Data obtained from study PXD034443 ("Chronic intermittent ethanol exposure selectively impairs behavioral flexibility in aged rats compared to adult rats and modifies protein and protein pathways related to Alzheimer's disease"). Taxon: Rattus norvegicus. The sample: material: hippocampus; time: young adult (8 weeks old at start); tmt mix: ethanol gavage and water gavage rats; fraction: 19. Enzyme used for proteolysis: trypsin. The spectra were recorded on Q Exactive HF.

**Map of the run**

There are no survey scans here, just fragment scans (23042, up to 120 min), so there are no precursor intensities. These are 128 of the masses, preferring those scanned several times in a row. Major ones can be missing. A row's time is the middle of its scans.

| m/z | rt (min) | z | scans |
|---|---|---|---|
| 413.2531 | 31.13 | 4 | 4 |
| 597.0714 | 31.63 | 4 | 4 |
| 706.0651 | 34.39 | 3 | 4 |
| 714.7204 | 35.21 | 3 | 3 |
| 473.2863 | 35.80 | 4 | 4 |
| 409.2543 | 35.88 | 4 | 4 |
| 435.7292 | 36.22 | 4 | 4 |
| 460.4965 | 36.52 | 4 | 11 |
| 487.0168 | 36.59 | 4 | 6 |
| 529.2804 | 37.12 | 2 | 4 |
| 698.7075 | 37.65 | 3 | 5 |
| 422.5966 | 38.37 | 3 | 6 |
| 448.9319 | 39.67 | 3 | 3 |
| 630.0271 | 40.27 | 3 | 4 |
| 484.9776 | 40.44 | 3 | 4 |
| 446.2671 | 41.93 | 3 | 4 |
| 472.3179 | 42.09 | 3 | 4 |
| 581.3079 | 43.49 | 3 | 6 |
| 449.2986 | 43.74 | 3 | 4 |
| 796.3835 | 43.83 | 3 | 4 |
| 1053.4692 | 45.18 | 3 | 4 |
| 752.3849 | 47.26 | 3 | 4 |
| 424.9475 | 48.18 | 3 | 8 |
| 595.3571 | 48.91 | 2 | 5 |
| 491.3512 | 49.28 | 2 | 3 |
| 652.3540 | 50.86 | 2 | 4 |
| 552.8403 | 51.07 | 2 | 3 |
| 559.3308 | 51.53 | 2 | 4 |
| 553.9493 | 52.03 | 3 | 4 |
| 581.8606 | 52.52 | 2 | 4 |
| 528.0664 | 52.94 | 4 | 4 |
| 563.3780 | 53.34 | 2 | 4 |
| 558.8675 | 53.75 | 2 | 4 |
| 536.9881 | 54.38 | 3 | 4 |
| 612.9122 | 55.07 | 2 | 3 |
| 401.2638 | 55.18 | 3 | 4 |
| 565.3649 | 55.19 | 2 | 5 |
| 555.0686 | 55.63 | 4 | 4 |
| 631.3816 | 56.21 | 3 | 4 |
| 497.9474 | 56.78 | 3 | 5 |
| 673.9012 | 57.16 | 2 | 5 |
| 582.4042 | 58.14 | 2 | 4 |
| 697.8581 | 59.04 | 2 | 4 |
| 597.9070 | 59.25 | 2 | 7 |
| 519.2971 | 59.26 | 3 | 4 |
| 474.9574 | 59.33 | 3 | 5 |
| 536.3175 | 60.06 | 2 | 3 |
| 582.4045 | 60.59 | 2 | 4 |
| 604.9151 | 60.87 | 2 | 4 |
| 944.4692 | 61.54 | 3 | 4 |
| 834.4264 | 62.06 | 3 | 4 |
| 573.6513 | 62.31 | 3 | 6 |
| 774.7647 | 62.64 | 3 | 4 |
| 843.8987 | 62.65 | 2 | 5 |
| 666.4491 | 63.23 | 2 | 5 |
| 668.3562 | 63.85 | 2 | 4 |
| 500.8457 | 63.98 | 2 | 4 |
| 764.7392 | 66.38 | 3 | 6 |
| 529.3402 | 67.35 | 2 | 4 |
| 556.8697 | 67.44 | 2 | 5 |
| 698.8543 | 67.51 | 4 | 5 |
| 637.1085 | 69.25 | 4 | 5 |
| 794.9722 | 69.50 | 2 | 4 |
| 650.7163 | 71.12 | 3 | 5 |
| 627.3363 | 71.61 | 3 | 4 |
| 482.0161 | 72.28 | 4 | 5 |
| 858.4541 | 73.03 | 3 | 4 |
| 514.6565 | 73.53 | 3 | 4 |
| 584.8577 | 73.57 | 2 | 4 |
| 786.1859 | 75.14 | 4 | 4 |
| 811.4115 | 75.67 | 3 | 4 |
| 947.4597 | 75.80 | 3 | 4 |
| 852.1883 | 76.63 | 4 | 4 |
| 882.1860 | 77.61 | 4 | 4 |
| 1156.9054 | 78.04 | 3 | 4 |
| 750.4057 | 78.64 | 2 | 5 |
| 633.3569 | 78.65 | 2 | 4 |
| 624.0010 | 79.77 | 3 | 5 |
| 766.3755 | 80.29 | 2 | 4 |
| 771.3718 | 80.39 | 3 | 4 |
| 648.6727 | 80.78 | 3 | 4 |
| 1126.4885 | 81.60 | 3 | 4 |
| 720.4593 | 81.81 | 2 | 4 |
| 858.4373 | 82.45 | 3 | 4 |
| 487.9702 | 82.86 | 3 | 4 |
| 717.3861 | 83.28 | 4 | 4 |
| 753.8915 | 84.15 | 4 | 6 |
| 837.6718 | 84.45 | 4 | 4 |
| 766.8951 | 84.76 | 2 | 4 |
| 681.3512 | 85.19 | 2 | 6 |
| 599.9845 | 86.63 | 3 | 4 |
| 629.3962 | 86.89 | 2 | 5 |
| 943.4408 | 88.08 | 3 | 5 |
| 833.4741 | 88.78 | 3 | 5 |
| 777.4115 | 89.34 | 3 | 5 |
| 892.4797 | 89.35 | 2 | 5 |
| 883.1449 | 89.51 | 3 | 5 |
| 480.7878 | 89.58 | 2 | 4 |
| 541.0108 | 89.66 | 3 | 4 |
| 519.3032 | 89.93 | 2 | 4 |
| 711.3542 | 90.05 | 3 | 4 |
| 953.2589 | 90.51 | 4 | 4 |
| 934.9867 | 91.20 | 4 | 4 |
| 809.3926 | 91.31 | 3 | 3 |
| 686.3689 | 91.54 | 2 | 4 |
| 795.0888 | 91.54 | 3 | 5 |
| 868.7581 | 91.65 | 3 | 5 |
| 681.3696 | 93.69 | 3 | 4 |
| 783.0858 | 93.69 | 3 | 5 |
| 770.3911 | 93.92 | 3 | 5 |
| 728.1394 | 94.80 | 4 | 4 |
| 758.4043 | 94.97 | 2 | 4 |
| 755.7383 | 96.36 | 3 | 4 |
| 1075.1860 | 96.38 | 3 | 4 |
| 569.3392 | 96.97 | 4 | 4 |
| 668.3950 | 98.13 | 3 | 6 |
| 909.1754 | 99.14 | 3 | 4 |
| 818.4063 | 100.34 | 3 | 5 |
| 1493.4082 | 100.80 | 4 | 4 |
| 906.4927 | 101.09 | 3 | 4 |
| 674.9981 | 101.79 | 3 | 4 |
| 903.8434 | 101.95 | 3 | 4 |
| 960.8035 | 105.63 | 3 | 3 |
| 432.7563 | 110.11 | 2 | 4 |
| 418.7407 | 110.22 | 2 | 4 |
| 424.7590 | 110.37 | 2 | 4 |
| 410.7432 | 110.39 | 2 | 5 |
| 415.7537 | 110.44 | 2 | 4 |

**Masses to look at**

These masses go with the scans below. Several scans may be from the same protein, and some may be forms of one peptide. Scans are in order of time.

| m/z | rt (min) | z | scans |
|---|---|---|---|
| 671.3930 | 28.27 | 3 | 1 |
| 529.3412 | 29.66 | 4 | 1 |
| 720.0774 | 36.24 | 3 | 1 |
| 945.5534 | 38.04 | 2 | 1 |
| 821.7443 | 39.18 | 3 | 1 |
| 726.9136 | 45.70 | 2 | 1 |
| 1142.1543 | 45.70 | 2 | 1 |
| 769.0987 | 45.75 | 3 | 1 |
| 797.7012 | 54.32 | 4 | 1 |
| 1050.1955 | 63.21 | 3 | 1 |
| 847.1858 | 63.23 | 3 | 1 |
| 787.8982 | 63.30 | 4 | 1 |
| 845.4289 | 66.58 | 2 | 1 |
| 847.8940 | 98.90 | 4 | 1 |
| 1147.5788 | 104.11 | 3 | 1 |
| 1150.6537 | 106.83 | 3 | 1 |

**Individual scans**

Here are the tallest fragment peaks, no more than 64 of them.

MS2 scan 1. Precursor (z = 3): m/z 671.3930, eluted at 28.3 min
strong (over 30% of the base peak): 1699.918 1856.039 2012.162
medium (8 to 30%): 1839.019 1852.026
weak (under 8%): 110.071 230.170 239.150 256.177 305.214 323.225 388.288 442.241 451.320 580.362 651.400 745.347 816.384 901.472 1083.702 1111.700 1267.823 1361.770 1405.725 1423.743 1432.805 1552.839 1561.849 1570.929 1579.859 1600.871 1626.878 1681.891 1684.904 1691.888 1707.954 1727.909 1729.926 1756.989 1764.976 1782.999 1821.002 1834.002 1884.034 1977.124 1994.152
Peak labels: 451.320 -> y1 +K(+304.21), 580.362 -> y2 +E, 651.400 -> y3 +A, 1083.702 -> y4 +K(+304.21), 1267.823 -> y6 +AL, 1570.929 -> y9 +SSE, 1756.989 -> y11 +GE, 256.177 -> b2 +VR, 442.241 -> b4 +GE, 745.347 -> b7 +SSE, 816.384 -> b8 +A, 1361.770 -> b10 +LK(+304.21), 1432.805 -> b11 +A, 1561.849 -> b12 +E, 239.150 -> b2-NH3, 2012.162 -> parent, 305.214 -> tag ion
Best match: VRGESSEALK(+304.21)AEK(+304.21), probable, 90%
Source protein: Microtubule-associated protein 1A (Map1a, P34926)

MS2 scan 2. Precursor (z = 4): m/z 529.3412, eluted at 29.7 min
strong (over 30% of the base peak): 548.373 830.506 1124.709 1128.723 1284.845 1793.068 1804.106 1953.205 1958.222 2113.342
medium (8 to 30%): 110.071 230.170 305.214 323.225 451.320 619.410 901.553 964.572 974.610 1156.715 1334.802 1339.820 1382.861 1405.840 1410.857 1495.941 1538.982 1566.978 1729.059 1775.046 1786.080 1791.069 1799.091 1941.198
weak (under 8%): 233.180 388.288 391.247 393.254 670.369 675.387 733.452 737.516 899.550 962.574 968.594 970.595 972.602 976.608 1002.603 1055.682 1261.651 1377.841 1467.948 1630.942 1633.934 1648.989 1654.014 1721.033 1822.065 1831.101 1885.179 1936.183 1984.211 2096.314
Peak labels: 451.320 -> y1 +K(+304.21), 548.373 -> y2 +P, 619.410 -> y3 +A, 733.452 -> y4 +N, 830.506 -> y5 +P, 1377.841 -> y7 +K(+304.21)D, 737.516 -> b1 +(+304.21)-K(+304.21), 1284.845 -> b3 +K(+304.21)D, 1495.941 -> b5 +PN, 1566.978 -> b6 +A, 1467.948 -> a5, 1538.982 -> a6, 305.214 -> tag ion
Best match: (+304.21)-K(+304.21)K(+304.21)DPNAPK(+304.21), confident, 99%
Source protein: High mobility group protein B2 (Hmgb2, P52925)

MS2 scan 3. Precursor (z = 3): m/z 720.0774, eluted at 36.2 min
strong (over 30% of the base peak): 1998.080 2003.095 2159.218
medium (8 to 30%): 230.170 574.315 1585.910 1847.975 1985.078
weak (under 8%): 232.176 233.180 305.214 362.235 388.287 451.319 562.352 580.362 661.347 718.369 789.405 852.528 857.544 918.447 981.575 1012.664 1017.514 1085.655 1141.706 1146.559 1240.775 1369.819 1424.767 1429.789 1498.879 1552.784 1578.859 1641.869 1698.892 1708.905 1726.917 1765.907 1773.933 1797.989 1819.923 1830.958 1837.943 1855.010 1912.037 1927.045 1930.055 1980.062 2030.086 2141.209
Peak labels: 451.319 -> y1 +K(+304.21), 580.362 -> y2 +E, 1012.664 -> y3 +K(+304.21), 1141.706 -> y4 +E, 1240.775 -> y5 +V, 1369.819 -> y6 +E, 362.235 -> b1 +(+304.21)-G, 574.315 -> b3 +PD, 661.347 -> b4 +S, 718.369 -> b5 +G, 789.405 -> b6 +A, 918.447 -> b7 +E, 1017.514 -> b8 +V, 1146.559 -> b9 +E, 1578.859 -> b10 +K(+304.21), 562.352 -> y2-H2O, 305.214 -> tag ion
Best match: (+304.21)-GPDSGAEVEK(+304.21)EK(+304.21), confident, 99%
Source protein: Microtubule-associated protein 1A (Map1a, P34926)

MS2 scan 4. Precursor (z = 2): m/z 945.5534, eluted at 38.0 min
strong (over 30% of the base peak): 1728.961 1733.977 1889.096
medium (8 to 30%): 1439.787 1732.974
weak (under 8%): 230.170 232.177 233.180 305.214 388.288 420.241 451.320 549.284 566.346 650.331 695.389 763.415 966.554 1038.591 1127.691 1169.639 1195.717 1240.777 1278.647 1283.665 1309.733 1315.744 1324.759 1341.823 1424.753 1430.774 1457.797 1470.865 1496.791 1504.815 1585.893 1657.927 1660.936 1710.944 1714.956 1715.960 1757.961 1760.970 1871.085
Peak labels: 451.320 -> y1 +K(+304.21), 566.346 -> y2 +D, 695.389 -> y3 +E, 1127.691 -> y4 +K(+304.21), 1240.777 -> y5 +L, 1341.823 -> y6 +T, 1470.865 -> y7 +E, 420.241 -> b1 +(+304.21)-D, 549.284 -> b2 +E, 650.331 -> b3 +T, 763.415 -> b4 +L, 1195.717 -> b5 +K(+304.21), 1324.759 -> b6 +E, 1439.787 -> b7 +D, 305.214 -> tag ion
Best match: (+304.21)-DETLK(+304.21)EDK(+304.21), confident, 99%
Source protein: Microtubule-associated protein 1A (Map1a, P34926)

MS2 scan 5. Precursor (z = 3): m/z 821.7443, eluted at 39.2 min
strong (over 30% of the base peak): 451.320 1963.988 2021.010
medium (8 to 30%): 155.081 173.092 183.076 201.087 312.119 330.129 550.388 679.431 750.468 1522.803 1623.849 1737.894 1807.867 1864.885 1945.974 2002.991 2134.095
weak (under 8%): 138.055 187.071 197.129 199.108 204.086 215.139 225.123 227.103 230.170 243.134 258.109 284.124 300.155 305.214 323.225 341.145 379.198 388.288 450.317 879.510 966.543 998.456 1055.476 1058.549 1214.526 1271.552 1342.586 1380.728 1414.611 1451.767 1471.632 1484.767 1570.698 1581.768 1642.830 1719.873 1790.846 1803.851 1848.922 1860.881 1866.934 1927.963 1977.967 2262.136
Peak labels: 451.320 -> y1 +K(+304.21), 550.388 -> y2 +V, 679.431 -> y3 +E, 750.468 -> y4 +A, 879.510 -> y5 +E, 966.543 -> y6 +S, 1380.728 -> y9 +REE, 1451.767 -> y10 +A, 1522.803 -> y11 +A, 1623.849 -> y12 +T, 1737.894 -> y13 +N, 1866.934 -> y14 +E, 1963.988 -> y15 +P, 2021.010 -> y16 +G, 2134.095 -> y17 +L, 201.087 -> b2 +EA, 330.129 -> b3 +E, 1719.873 -> y13-H2O, 1848.922 -> y14-H2O, 1945.974 -> y15-H2O, 2002.991 -> y16-H2O, 1058.549 -> y17-H2O^2, 183.076 -> b2-H2O, 312.119 -> b3-H2O, 173.092 -> a2, 155.081 -> int(GP), 199.108 -> int(PE-CO), 215.139 -> int(EL-CO), 225.123 -> int(EL-H2O), 227.103 -> int(PE), 243.134 -> int(EL), 284.124 -> int(GPE), 300.155 -> int(ELG), 341.145 -> int(PEN), 305.214 -> tag ion
Best match: EAELGPENTAAREESEAEVK(+304.21), confident, 99%
Source protein: Microtubule-associated protein 1A (Map1a, P34926)

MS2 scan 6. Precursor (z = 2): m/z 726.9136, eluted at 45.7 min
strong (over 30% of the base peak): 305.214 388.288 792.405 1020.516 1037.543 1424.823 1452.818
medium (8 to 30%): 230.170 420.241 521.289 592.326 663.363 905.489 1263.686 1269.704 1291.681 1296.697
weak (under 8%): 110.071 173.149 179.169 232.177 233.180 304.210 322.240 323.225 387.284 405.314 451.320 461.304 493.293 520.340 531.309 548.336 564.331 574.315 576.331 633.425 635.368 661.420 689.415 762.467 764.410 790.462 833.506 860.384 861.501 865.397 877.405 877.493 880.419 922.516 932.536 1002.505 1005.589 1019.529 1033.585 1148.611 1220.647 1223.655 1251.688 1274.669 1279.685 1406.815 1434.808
Peak labels: 451.320 -> y1 +K(+304.21), 548.336 -> y2 +D(-18.01), 661.420 -> y3 +L, 790.462 -> y4 +E, 861.501 -> y5 +A, 932.536 -> y6 +A, 1033.585 -> y7 +T, 420.241 -> b1 +(+304.21)-D, 521.289 -> b2 +T, 592.326 -> b3 +A, 663.363 -> b4 +A, 792.405 -> b5 +E, 905.489 -> b6 +L, 1002.505 -> b7 +D(-18.01), 531.309 -> y2-NH3, 574.315 -> b3-H2O, 493.293 -> a2, 564.331 -> a3, 635.368 -> a4, 764.410 -> a5, 877.493 -> a6, 1452.818 -> parent, 305.214 -> tag ion
Best match: (+304.21)-DTAAELD(-18.01)K(+304.21), probable, 90%
Source protein: Microtubule-associated protein 1A (Map1a, P34926)

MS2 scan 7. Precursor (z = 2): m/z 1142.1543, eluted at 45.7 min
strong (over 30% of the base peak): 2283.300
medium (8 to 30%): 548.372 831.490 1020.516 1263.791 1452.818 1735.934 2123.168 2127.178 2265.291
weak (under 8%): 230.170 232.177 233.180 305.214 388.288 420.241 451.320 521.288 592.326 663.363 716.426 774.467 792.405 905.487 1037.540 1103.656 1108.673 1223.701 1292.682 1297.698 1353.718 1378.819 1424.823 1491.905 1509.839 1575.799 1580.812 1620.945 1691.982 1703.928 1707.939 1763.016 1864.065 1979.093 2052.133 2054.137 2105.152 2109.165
Relative to scan 6, the neutral mass is about 830.48 Da heavier. Recurring here: scan 6's b1, b2, b3, b4, b5, b6 and y1. Moved by the same mass: that scan's y2 to 1378.819 (y7 here), y3 to 1491.905 (y8 here), y4 to 1620.945 (y9 here), y5 to 1691.982 (y10 here), y6 to 1763.016 (y11 here).
Peak labels: 451.320 -> y1 +K(+304.21), 548.372 -> y2 +P, 774.467 -> y4 +PE, 831.490 -> y5 +G, 1263.791 -> y6 +K(+304.21), 1378.819 -> y7 +D, 1491.905 -> y8 +L, 1620.945 -> y9 +E, 1691.982 -> y10 +A, 1763.016 -> y11 +A, 1864.065 -> y12 +T, 420.241 -> b1 +(+304.21)-D, 521.288 -> b2 +T, 592.326 -> b3 +A, 663.363 -> b4 +A, 792.405 -> b5 +E, 905.487 -> b6 +L, 1020.516 -> b7 +D, 1452.818 -> b8 +K(+304.21), 1509.839 -> b9 +G, 1735.934 -> b11 +PE, 1424.823 -> a8, 1707.939 -> a11, 2283.300 -> parent, 716.426 -> int(K(+304.21)GPE), 305.214 -> tag ion
Best match: (+304.21)-DTAAELDK(+304.21)GPEPK(+304.21), confident, 99%
Source protein: Microtubule-associated protein 1A (Map1a, P34926)

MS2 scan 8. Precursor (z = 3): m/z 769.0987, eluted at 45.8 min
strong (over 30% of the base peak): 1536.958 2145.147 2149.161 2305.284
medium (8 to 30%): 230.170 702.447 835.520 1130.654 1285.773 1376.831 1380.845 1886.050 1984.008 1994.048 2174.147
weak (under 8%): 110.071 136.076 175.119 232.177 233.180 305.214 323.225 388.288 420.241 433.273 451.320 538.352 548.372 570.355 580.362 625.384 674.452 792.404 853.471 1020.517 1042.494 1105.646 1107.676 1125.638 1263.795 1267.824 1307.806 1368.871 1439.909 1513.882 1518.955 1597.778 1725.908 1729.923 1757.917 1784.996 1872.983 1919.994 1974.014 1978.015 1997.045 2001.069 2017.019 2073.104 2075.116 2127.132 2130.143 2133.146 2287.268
Peak labels: 451.320 -> y1 +K(+304.21), 548.372 -> y2 +P, 853.471 -> y5 +GPE(+21.98), 1285.773 -> y6 +K(+304.21), 1513.882 -> y8 +LD, 1784.996 -> y11 +AAE, 1886.050 -> y12 +T, 420.241 -> b1 +(+304.21)-D, 792.404 -> b5, 1020.517 -> b7 +LD, 1757.917 -> b11, 1729.923 -> a11, 2305.284 -> parent, 305.214 -> tag ion
Best match: (+304.21)-DTAAELDK(+304.21)GPEPK(+304.21) + a sodium ion in place of a proton (+21.982 Da) (site open), possible, 40%; else anything else, possible, 60%
Source protein: Microtubule-associated protein 1A (Map1a, P34926), if the peptide is right

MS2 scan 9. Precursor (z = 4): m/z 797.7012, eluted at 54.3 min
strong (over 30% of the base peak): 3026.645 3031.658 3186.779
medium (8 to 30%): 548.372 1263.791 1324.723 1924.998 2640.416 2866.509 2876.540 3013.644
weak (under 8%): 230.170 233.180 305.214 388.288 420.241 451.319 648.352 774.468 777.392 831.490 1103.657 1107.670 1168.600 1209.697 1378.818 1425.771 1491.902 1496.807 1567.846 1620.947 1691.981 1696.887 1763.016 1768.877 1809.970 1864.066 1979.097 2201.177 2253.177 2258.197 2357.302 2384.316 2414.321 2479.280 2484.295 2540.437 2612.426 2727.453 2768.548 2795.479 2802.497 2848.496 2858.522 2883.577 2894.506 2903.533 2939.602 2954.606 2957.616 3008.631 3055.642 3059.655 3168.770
Relative to scan 7, the neutral mass is about 904.48 Da heavier. The peaks in common include scan 7's y5, y6, y7, y8, y9, y10, y11 and y12. Shifted by that mass: scan 7's b2 to 1425.771 (b7 here), b3 to 1496.807 (b8 here), b4 to 1567.846 (b9 here), b5 to 1696.887 (b10 here), b6 to 1809.970 (b11 here).
Peak labels: 451.319 -> y1 +K(+304.21), 548.372 -> y2 +P, 774.468 -> y4 +PE, 831.490 -> y5 +G, 1263.791 -> y6 +K(+304.21), 1378.818 -> y7 +D, 1491.902 -> y8 +L, 1620.947 -> y9 +E, 1691.981 -> y10 +A, 1763.016 -> y11 +A, 1864.066 -> y12 +T, 1979.097 -> y13 +D, 2540.437 -> y15 +EK(+304.21), 2768.548 -> y17 +LD, 420.241 -> b1 +(+304.21)-D, 648.352 -> b3 +LD, 777.392 -> b4 +E, 1209.697 -> b5 +K(+304.21), 1324.723 -> b6 +D, 1425.771 -> b7 +T, 1496.807 -> b8 +A, 1567.846 -> b9 +A, 1696.887 -> b10 +E, 1809.970 -> b11 +L, 1924.998 -> b12 +D, 2357.302 -> b13 +K(+304.21), 2414.321 -> b14 +G, 2640.416 -> b16 +PE, 2612.426 -> a16, 305.214 -> tag ion
Best match: (+304.21)-DLDEK(+304.21)DTAAELDK(+304.21)GPEPK(+304.21), confident, 99%
Source protein: Microtubule-associated protein 1A (Map1a, P34926)

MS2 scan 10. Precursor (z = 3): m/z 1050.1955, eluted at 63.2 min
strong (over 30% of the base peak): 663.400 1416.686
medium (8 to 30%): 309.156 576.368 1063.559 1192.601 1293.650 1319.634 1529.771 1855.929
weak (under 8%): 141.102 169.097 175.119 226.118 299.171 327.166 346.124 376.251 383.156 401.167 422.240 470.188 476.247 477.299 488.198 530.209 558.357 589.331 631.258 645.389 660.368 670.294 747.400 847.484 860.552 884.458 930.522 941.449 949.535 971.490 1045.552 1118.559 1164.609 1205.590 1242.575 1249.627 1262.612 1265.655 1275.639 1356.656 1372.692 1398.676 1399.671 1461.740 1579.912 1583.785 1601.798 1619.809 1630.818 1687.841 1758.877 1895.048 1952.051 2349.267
Peak labels: 175.119 -> y1 +R, 476.247 -> y4 +SVD, 589.331 -> y5 +L, 660.368 -> y6 +A, 747.400 -> y7 +S, 884.458 -> y8 +H, 971.490 -> y9 +S, 1118.559 -> y10 +F, 1205.590 -> y11 +S, 1262.612 -> y12 +G, 1319.634 -> y13 +G, 1416.686 -> y14 +P, 1529.771 -> y15 +L, 1630.818 -> y16 +T, 1687.841 -> y17 +G, 1758.877 -> y18 +A, 1855.929 -> y19 +P, 376.251 -> b1 +(+304.21)-A, 477.299 -> b2 +T, 576.368 -> b3 +V, 663.400 -> b4 +S, 847.484 -> b6 +PS, 1063.559 -> b8 +TD, 1192.601 -> b9 +E, 1293.650 -> b10 +T, 1461.740 -> b12 +PA, 1619.809 -> b14 +GT, 1398.676 -> y14-H2O, 1399.671 -> y14-NH3, 558.357 -> b3-H2O, 645.389 -> b4-H2O, 930.522 -> b7-H2O, 1045.552 -> b8-H2O, 1275.639 -> b10-H2O, 1372.692 -> b11-H2O, 1601.798 -> b14-H2O, 1164.609 -> a9, 1265.655 -> a10, 141.102 -> int(PA-CO), 169.097 -> int(PA), 226.118 -> int(PAG), 327.166 -> int(TPAG), 346.124 -> int(TDE), 401.167 -> int(PSTD), 530.209 -> int(PSTDE), 631.258 -> int(PSTDET)
Best match: (+304.21)-ATVSPSTDETPAGTLPGGSFSHSALSVDR, confident, 99%
Source protein: Microtubule-associated protein 1A (Map1a, P34926)

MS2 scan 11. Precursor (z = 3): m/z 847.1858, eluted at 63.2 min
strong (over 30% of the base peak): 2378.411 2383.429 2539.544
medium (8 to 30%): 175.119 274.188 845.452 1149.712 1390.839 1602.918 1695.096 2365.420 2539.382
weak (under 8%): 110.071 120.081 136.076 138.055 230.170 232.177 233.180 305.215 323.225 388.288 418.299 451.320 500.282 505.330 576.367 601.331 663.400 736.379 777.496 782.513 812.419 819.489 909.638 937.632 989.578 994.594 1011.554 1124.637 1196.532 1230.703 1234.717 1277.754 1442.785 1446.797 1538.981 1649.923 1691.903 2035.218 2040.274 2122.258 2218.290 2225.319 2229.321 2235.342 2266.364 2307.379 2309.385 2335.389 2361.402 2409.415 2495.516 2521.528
Peak labels: 175.119 -> y1 +R, 274.188 -> y2 +V, 500.282 -> y4 +PE, 601.331 -> y5 +T, 845.452 -> y7 +PF, 1277.754 -> y8 +K(+304.21), 1390.839 -> y9 +L, 1602.918 -> y11 +PD, 2035.218 -> y12 +K(+304.21), 2122.258 -> y13 +S, 418.299 -> b1 +(+304.21)-L, 505.330 -> b2 +S, 937.632 -> b3 +K(+304.21), 1149.712 -> b5 +PD, 1695.096 -> b7 +LK(+304.21), 2040.274 -> b10 +PFT, 2266.364 -> b12 +PE, 2365.420 -> b13 +V, 909.638 -> a3, 2539.544 -> parent, 120.081 -> imm. F, 305.215 -> tag ion
Best match: (+304.21)-LSK(+304.21)PDLK(+304.21)PFTPEVR, confident, 99%
Source protein: Microtubule-associated protein 1A (Map1a, P34926)

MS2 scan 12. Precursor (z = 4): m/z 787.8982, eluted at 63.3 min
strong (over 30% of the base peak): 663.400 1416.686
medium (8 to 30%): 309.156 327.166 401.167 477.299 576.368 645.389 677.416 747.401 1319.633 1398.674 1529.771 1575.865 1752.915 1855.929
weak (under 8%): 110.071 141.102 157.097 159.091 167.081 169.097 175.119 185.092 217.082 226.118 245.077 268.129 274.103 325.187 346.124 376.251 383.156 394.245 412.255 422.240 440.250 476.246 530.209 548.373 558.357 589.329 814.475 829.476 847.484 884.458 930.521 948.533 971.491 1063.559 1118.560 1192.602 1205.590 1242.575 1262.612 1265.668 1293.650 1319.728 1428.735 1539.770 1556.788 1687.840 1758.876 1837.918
Same neutral mass as scan 10, at another charge and at about the same time. Shared peaks include that scan's y11, y12, y13, y14, y15, y17, y18 and y19.
Peak labels: 175.119 -> y1 +R, 476.246 -> y4 +SVD, 589.329 -> y5 +L, 747.401 -> y7 +SA, 884.458 -> y8 +H, 971.491 -> y9 +S, 1118.560 -> y10 +F, 1205.590 -> y11 +S, 1262.612 -> y12 +G, 1319.633 -> y13 +G, 1416.686 -> y14 +P, 1529.771 -> y15 +L, 1687.840 -> y17 +GT, 1758.876 -> y18 +A, 1855.929 -> y19 +P, 376.251 -> b1 +(+304.21)-A, 477.299 -> b2 +T, 576.368 -> b3 +V, 663.400 -> b4 +S, 847.484 -> b6 +PS, 948.533 -> b7 +T, 1063.559 -> b8 +D, 1192.602 -> b9 +E, 1293.650 -> b10 +T, 1398.674 -> y14-H2O, 1837.918 -> y19-H2O, 558.357 -> b3-H2O, 645.389 -> b4-H2O, 829.476 -> b6-H2O, 930.521 -> b7-H2O, 548.373 -> a3, 141.102 -> int(PA-CO), 157.097 -> int(SP-CO), 167.081 -> int(SP-H2O), 169.097 -> int(PA), 185.092 -> int(SP), 217.082 -> int(TD), 226.118 -> int(PAG), 245.077 -> int(DE), 325.187 -> int(LPGG), 327.166 -> int(TPAG), 346.124 -> int(TDE), 401.167 -> int(PSTD), 440.250 -> int(PAGTL), 530.209 -> int(PSTDE), 110.071 -> imm. H
Best match: (+304.21)-ATVSPSTDETPAGTLPGGSFSHSALSVDR, confident, 99%
Source protein: Microtubule-associated protein 1A (Map1a, P34926)

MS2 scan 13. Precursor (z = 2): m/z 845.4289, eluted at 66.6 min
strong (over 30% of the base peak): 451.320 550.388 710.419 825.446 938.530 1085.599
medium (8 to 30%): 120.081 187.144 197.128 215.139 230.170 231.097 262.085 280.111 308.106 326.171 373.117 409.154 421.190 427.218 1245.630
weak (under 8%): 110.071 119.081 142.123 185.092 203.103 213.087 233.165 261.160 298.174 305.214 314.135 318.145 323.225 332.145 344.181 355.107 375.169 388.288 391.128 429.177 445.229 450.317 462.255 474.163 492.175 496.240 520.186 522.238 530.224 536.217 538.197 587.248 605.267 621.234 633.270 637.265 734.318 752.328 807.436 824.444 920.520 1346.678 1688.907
Peak labels: 451.320 -> y1 +K(+304.21), 550.388 -> y2 +V, 710.419 -> y3 +C(+57.02), 825.446 -> y4 +D, 938.530 -> y5 +L, 1085.599 -> y6 +F, 1245.630 -> y7 +C(+57.02), 1346.678 -> y8 +T, 215.139 -> b2 +LT, 344.181 -> b3 +E, 445.229 -> b4 +T, 752.328 -> b6 +C(+57.02)F, 807.436 -> y4-H2O, 920.520 -> y5-H2O, 197.128 -> b2-H2O, 326.171 -> b3-H2O, 427.218 -> b4-H2O, 587.248 -> b5-H2O, 734.318 -> b6-H2O, 187.144 -> a2, 203.103 -> int(TE-CO), 213.087 -> int(TE-H2O), 231.097 -> int(TE), 233.165 -> int(FL-CO), 261.160 -> int(FL), 262.085 -> int(TC(+57.02)), 280.111 -> int(C(+57.02)F-CO), 308.106 -> int(C(+57.02)F), 314.135 -> int(TET-H2O), 332.145 -> int(TET), 373.117 -> int(ETC(+57.02)-H2O), 391.128 -> int(ETC(+57.02)), 409.154 -> int(TC(+57.02)F), 421.190 -> int(C(+57.02)FL), 492.175 -> int(TETC(+57.02)), 522.238 -> int(TC(+57.02)FL), 536.217 -> int(C(+57.02)FLD), 538.197 -> int(ETC(+57.02)F), 120.081 -> imm. F, 305.214 -> tag ion
Best match: LTETC(+57.02)FLDC(+57.02)VK(+304.21), confident, 99%
Source protein: Mitochondrial import inner membrane translocase subunit Tim9 (Timm9, Q9WV97)

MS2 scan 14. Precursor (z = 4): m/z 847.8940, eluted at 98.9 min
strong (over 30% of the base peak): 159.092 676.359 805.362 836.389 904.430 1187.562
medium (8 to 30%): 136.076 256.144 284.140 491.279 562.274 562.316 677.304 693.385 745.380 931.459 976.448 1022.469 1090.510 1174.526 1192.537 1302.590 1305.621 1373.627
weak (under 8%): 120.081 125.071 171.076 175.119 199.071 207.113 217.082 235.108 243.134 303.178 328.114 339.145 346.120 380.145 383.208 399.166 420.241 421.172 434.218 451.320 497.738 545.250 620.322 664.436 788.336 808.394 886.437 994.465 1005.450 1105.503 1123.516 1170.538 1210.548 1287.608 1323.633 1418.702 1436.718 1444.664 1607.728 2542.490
Peak labels: 175.119 -> y1 +R, 303.178 -> y2 +Q, 434.218 -> y3 +M, 562.274 -> y4 +Q, 677.304 -> y5 +D, 805.362 -> y6 +Q, 904.430 -> y7 +V, 1090.510 -> y8 +W, 1187.562 -> y9 +P, 1302.590 -> y10 +D, 1373.627 -> y11 +A, 1444.664 -> y12 +A, 1607.728 -> y13 +Y, 420.241 -> b1 +(+304.21)-D, 491.279 -> b2 +A, 562.316 -> b3 +A, 676.359 -> b4 +N, 836.389 -> b5 +C(+57.02), 1022.469 -> b6 +W, 1123.516 -> b7 +T, 1210.548 -> b8 +S, 1323.633 -> b9 +L, 1436.718 -> b10 +L, 545.250 -> y4-NH3, 788.336 -> y6-NH3, 1170.538 -> y9-NH3, 1005.450 -> b6-NH3, 1105.503 -> b7-H2O, 1192.537 -> b8-H2O, 1305.621 -> b9-H2O, 1418.702 -> b10-H2O, 808.394 -> a5, 199.071 -> int(ES-H2O), 207.113 -> int(YA-CO), 217.082 -> int(ES), 235.108 -> int(YA), 243.134 -> int(LE), 256.144 -> int(PW-CO), 284.140 -> int(PW), 346.120 -> int(ANC(+57.02)), 380.145 -> int(SEY), 383.208 -> int(PWV), 399.166 -> int(DPW), 421.172 -> int(YAAD), 136.076 -> imm. Y, 159.092 -> imm. W
Best match: (+304.21)-DAANC(+57.02)WTSLLESEYAADPWVQDQMQR, confident, 99%
Source protein: NudC domain-containing protein 2 (Nudcd2, Q5M823)

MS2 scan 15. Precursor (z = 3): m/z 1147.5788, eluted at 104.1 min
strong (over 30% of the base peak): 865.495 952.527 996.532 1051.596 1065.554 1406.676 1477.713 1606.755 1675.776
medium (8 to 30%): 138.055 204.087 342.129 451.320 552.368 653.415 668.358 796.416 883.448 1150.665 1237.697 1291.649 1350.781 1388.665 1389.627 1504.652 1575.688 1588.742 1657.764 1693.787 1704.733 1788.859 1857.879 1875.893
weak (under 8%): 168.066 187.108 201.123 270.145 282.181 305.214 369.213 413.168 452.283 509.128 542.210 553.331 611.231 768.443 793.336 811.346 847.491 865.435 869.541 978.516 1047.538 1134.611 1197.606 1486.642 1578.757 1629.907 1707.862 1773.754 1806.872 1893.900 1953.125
Peak labels: 451.320 -> y1 +K(+304.21), 552.368 -> y2 +T, 653.415 -> y3 +T, 768.443 -> y4 +D, 865.495 -> y5 +P, 952.527 -> y6 +S, 1051.596 -> y7 +V, 1150.665 -> y8 +V, 1237.697 -> y9 +S, 1350.781 -> y10 +L, 452.283 -> b1 +(+304.21)-F, 553.331 -> b2 +T, 668.358 -> b3 +D, 796.416 -> b4 +Q, 883.448 -> b5 +S, 996.532 -> b6 +L, 1389.627 -> b9 +S(+79.97)PE, 1504.652 -> b10 +D, 1575.688 -> b11 +A, 1704.733 -> b12 +E, 847.491 -> y5-H2O, 865.435 -> b5-H2O, 978.516 -> b6-H2O, 1065.554 -> b7-H3PO4, 1291.649 -> b9-H3PO4, 1406.676 -> b10-H3PO4, 1486.642 -> b10-H2O, 1477.713 -> b11-H3PO4, 1606.755 -> b12-H3PO4, 1693.787 -> b13-H3PO4, 1773.754 -> b13-H2O, 1806.872 -> b14-H3PO4, 1893.900 -> b15-H3PO4, 187.108 -> int(SV), 201.123 -> int(SL), 342.129 -> int(PED), 413.168 -> int(PEDA), 509.128 -> int(S(+79.97)PED), 542.210 -> int(PEDAE), 305.214 -> tag ion
Best match: (+304.21)-FTDQSLS(+79.97)PEDAESLSVLSVVSPDTTK(+304.21), confident, 99%
Source protein: Microtubule-associated protein 1A (Map1a, P34926)

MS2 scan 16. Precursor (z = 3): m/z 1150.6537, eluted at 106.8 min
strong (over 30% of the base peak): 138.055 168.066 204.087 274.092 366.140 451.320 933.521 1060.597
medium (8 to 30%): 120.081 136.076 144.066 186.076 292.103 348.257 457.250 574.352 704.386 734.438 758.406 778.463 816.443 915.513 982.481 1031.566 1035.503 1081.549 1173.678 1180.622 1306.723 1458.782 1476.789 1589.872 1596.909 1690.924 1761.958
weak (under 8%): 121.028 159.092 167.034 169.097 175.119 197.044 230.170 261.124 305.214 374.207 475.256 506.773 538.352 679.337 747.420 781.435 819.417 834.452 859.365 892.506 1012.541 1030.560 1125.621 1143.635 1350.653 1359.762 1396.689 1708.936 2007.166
Peak labels: 451.320 -> y1 +K(+304.21), 778.463 -> y4 +PTE, 892.506 -> y5 +N, 1060.597 -> y7 +PA, 1173.678 -> y8 +L, 1359.762 -> y9 +W, 747.420 -> b4, 834.452 -> b5 +S, 933.521 -> b6 +V, 1306.723 -> b9 +PYL, 1708.936 -> b13, 816.443 -> b5-H2O, 915.513 -> b6-H2O, 1476.789 -> b11-H2O, 1589.872 -> b12-H2O, 1690.924 -> b13-H2O, 1761.958 -> b14-H2O, 374.207 -> int(PYL), 475.256 -> int(PYLT), 136.076 -> imm. Y, 159.092 -> imm. W, 305.214 -> tag ion
Best match: (+304.21)-EAEISVPYLTSITALVVWLPANPTEK(+304.21), probable, 90%
Source protein: Microtubule-associated protein 1A (Map1a, P34926)

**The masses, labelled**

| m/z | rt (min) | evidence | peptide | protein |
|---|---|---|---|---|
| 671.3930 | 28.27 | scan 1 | VRGESSEALK(+304.21)AEK(+304.21) | Map1a |
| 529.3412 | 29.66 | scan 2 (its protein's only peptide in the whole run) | (+304.21)-K(+304.21)K(+304.21)DPNAPK(+304.21) | Hmgb2 (rests on one peptide) |
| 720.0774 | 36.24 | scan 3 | (+304.21)-GPDSGAEVEK(+304.21)EK(+304.21) | Map1a |
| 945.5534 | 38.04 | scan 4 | (+304.21)-DETLK(+304.21)EDK(+304.21) | Map1a |
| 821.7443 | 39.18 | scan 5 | EAELGPENTAAREESEAEVK(+304.21) | Map1a |
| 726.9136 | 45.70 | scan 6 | (+304.21)-DTAAELD(-18.01)K(+304.21) | Map1a |
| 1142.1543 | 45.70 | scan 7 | (+304.21)-DTAAELDK(+304.21)GPEPK(+304.21) | Map1a |
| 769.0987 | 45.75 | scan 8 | (+304.21)-DTAAELDK(+304.21)GPEPK(+304.21) and a sodium ion in place of a proton (+21.982 Da), position not fixed by the fragments (only a guess) | Map1a, if the peptide is right |
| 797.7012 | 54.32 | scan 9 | (+304.21)-DLDEK(+304.21)DTAAELDK(+304.21)GPEPK(+304.21) | Map1a |
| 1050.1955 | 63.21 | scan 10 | (+304.21)-ATVSPSTDETPAGTLPGGSFSHSALSVDR | Map1a |
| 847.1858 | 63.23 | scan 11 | (+304.21)-LSK(+304.21)PDLK(+304.21)PFTPEVR | Map1a |
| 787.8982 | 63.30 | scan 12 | (+304.21)-ATVSPSTDETPAGTLPGGSFSHSALSVDR | Map1a |
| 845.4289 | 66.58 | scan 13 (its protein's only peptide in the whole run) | LTETC(+57.02)FLDC(+57.02)VK(+304.21) | Timm9 (rests on one peptide) |
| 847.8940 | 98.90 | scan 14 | (+304.21)-DAANC(+57.02)WTSLLESEYAADPWVQDQMQR | Nudcd2 |
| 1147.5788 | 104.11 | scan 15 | (+304.21)-FTDQSLS(+79.97)PEDAESLSVLSVVSPDTTK(+304.21) | Map1a |
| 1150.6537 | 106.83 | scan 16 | (+304.21)-EAEISVPYLTSITALVVWLPANPTEK(+304.21) | Map1a |

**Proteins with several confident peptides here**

- Scans 1, 3, 4, 5, 6, 7, 9, 10, 11, 12, 15 and 16: 11 peptides of Microtubule-associated protein 1A (Map1a, P34926). These scans cover residues 236-261, 380-392, 459-472, 608-619, 629-648, 1128-1153, 1249-1277, 1382-1399 and 1536-1543 of its 2774 residues. Scan 8 may belong here too.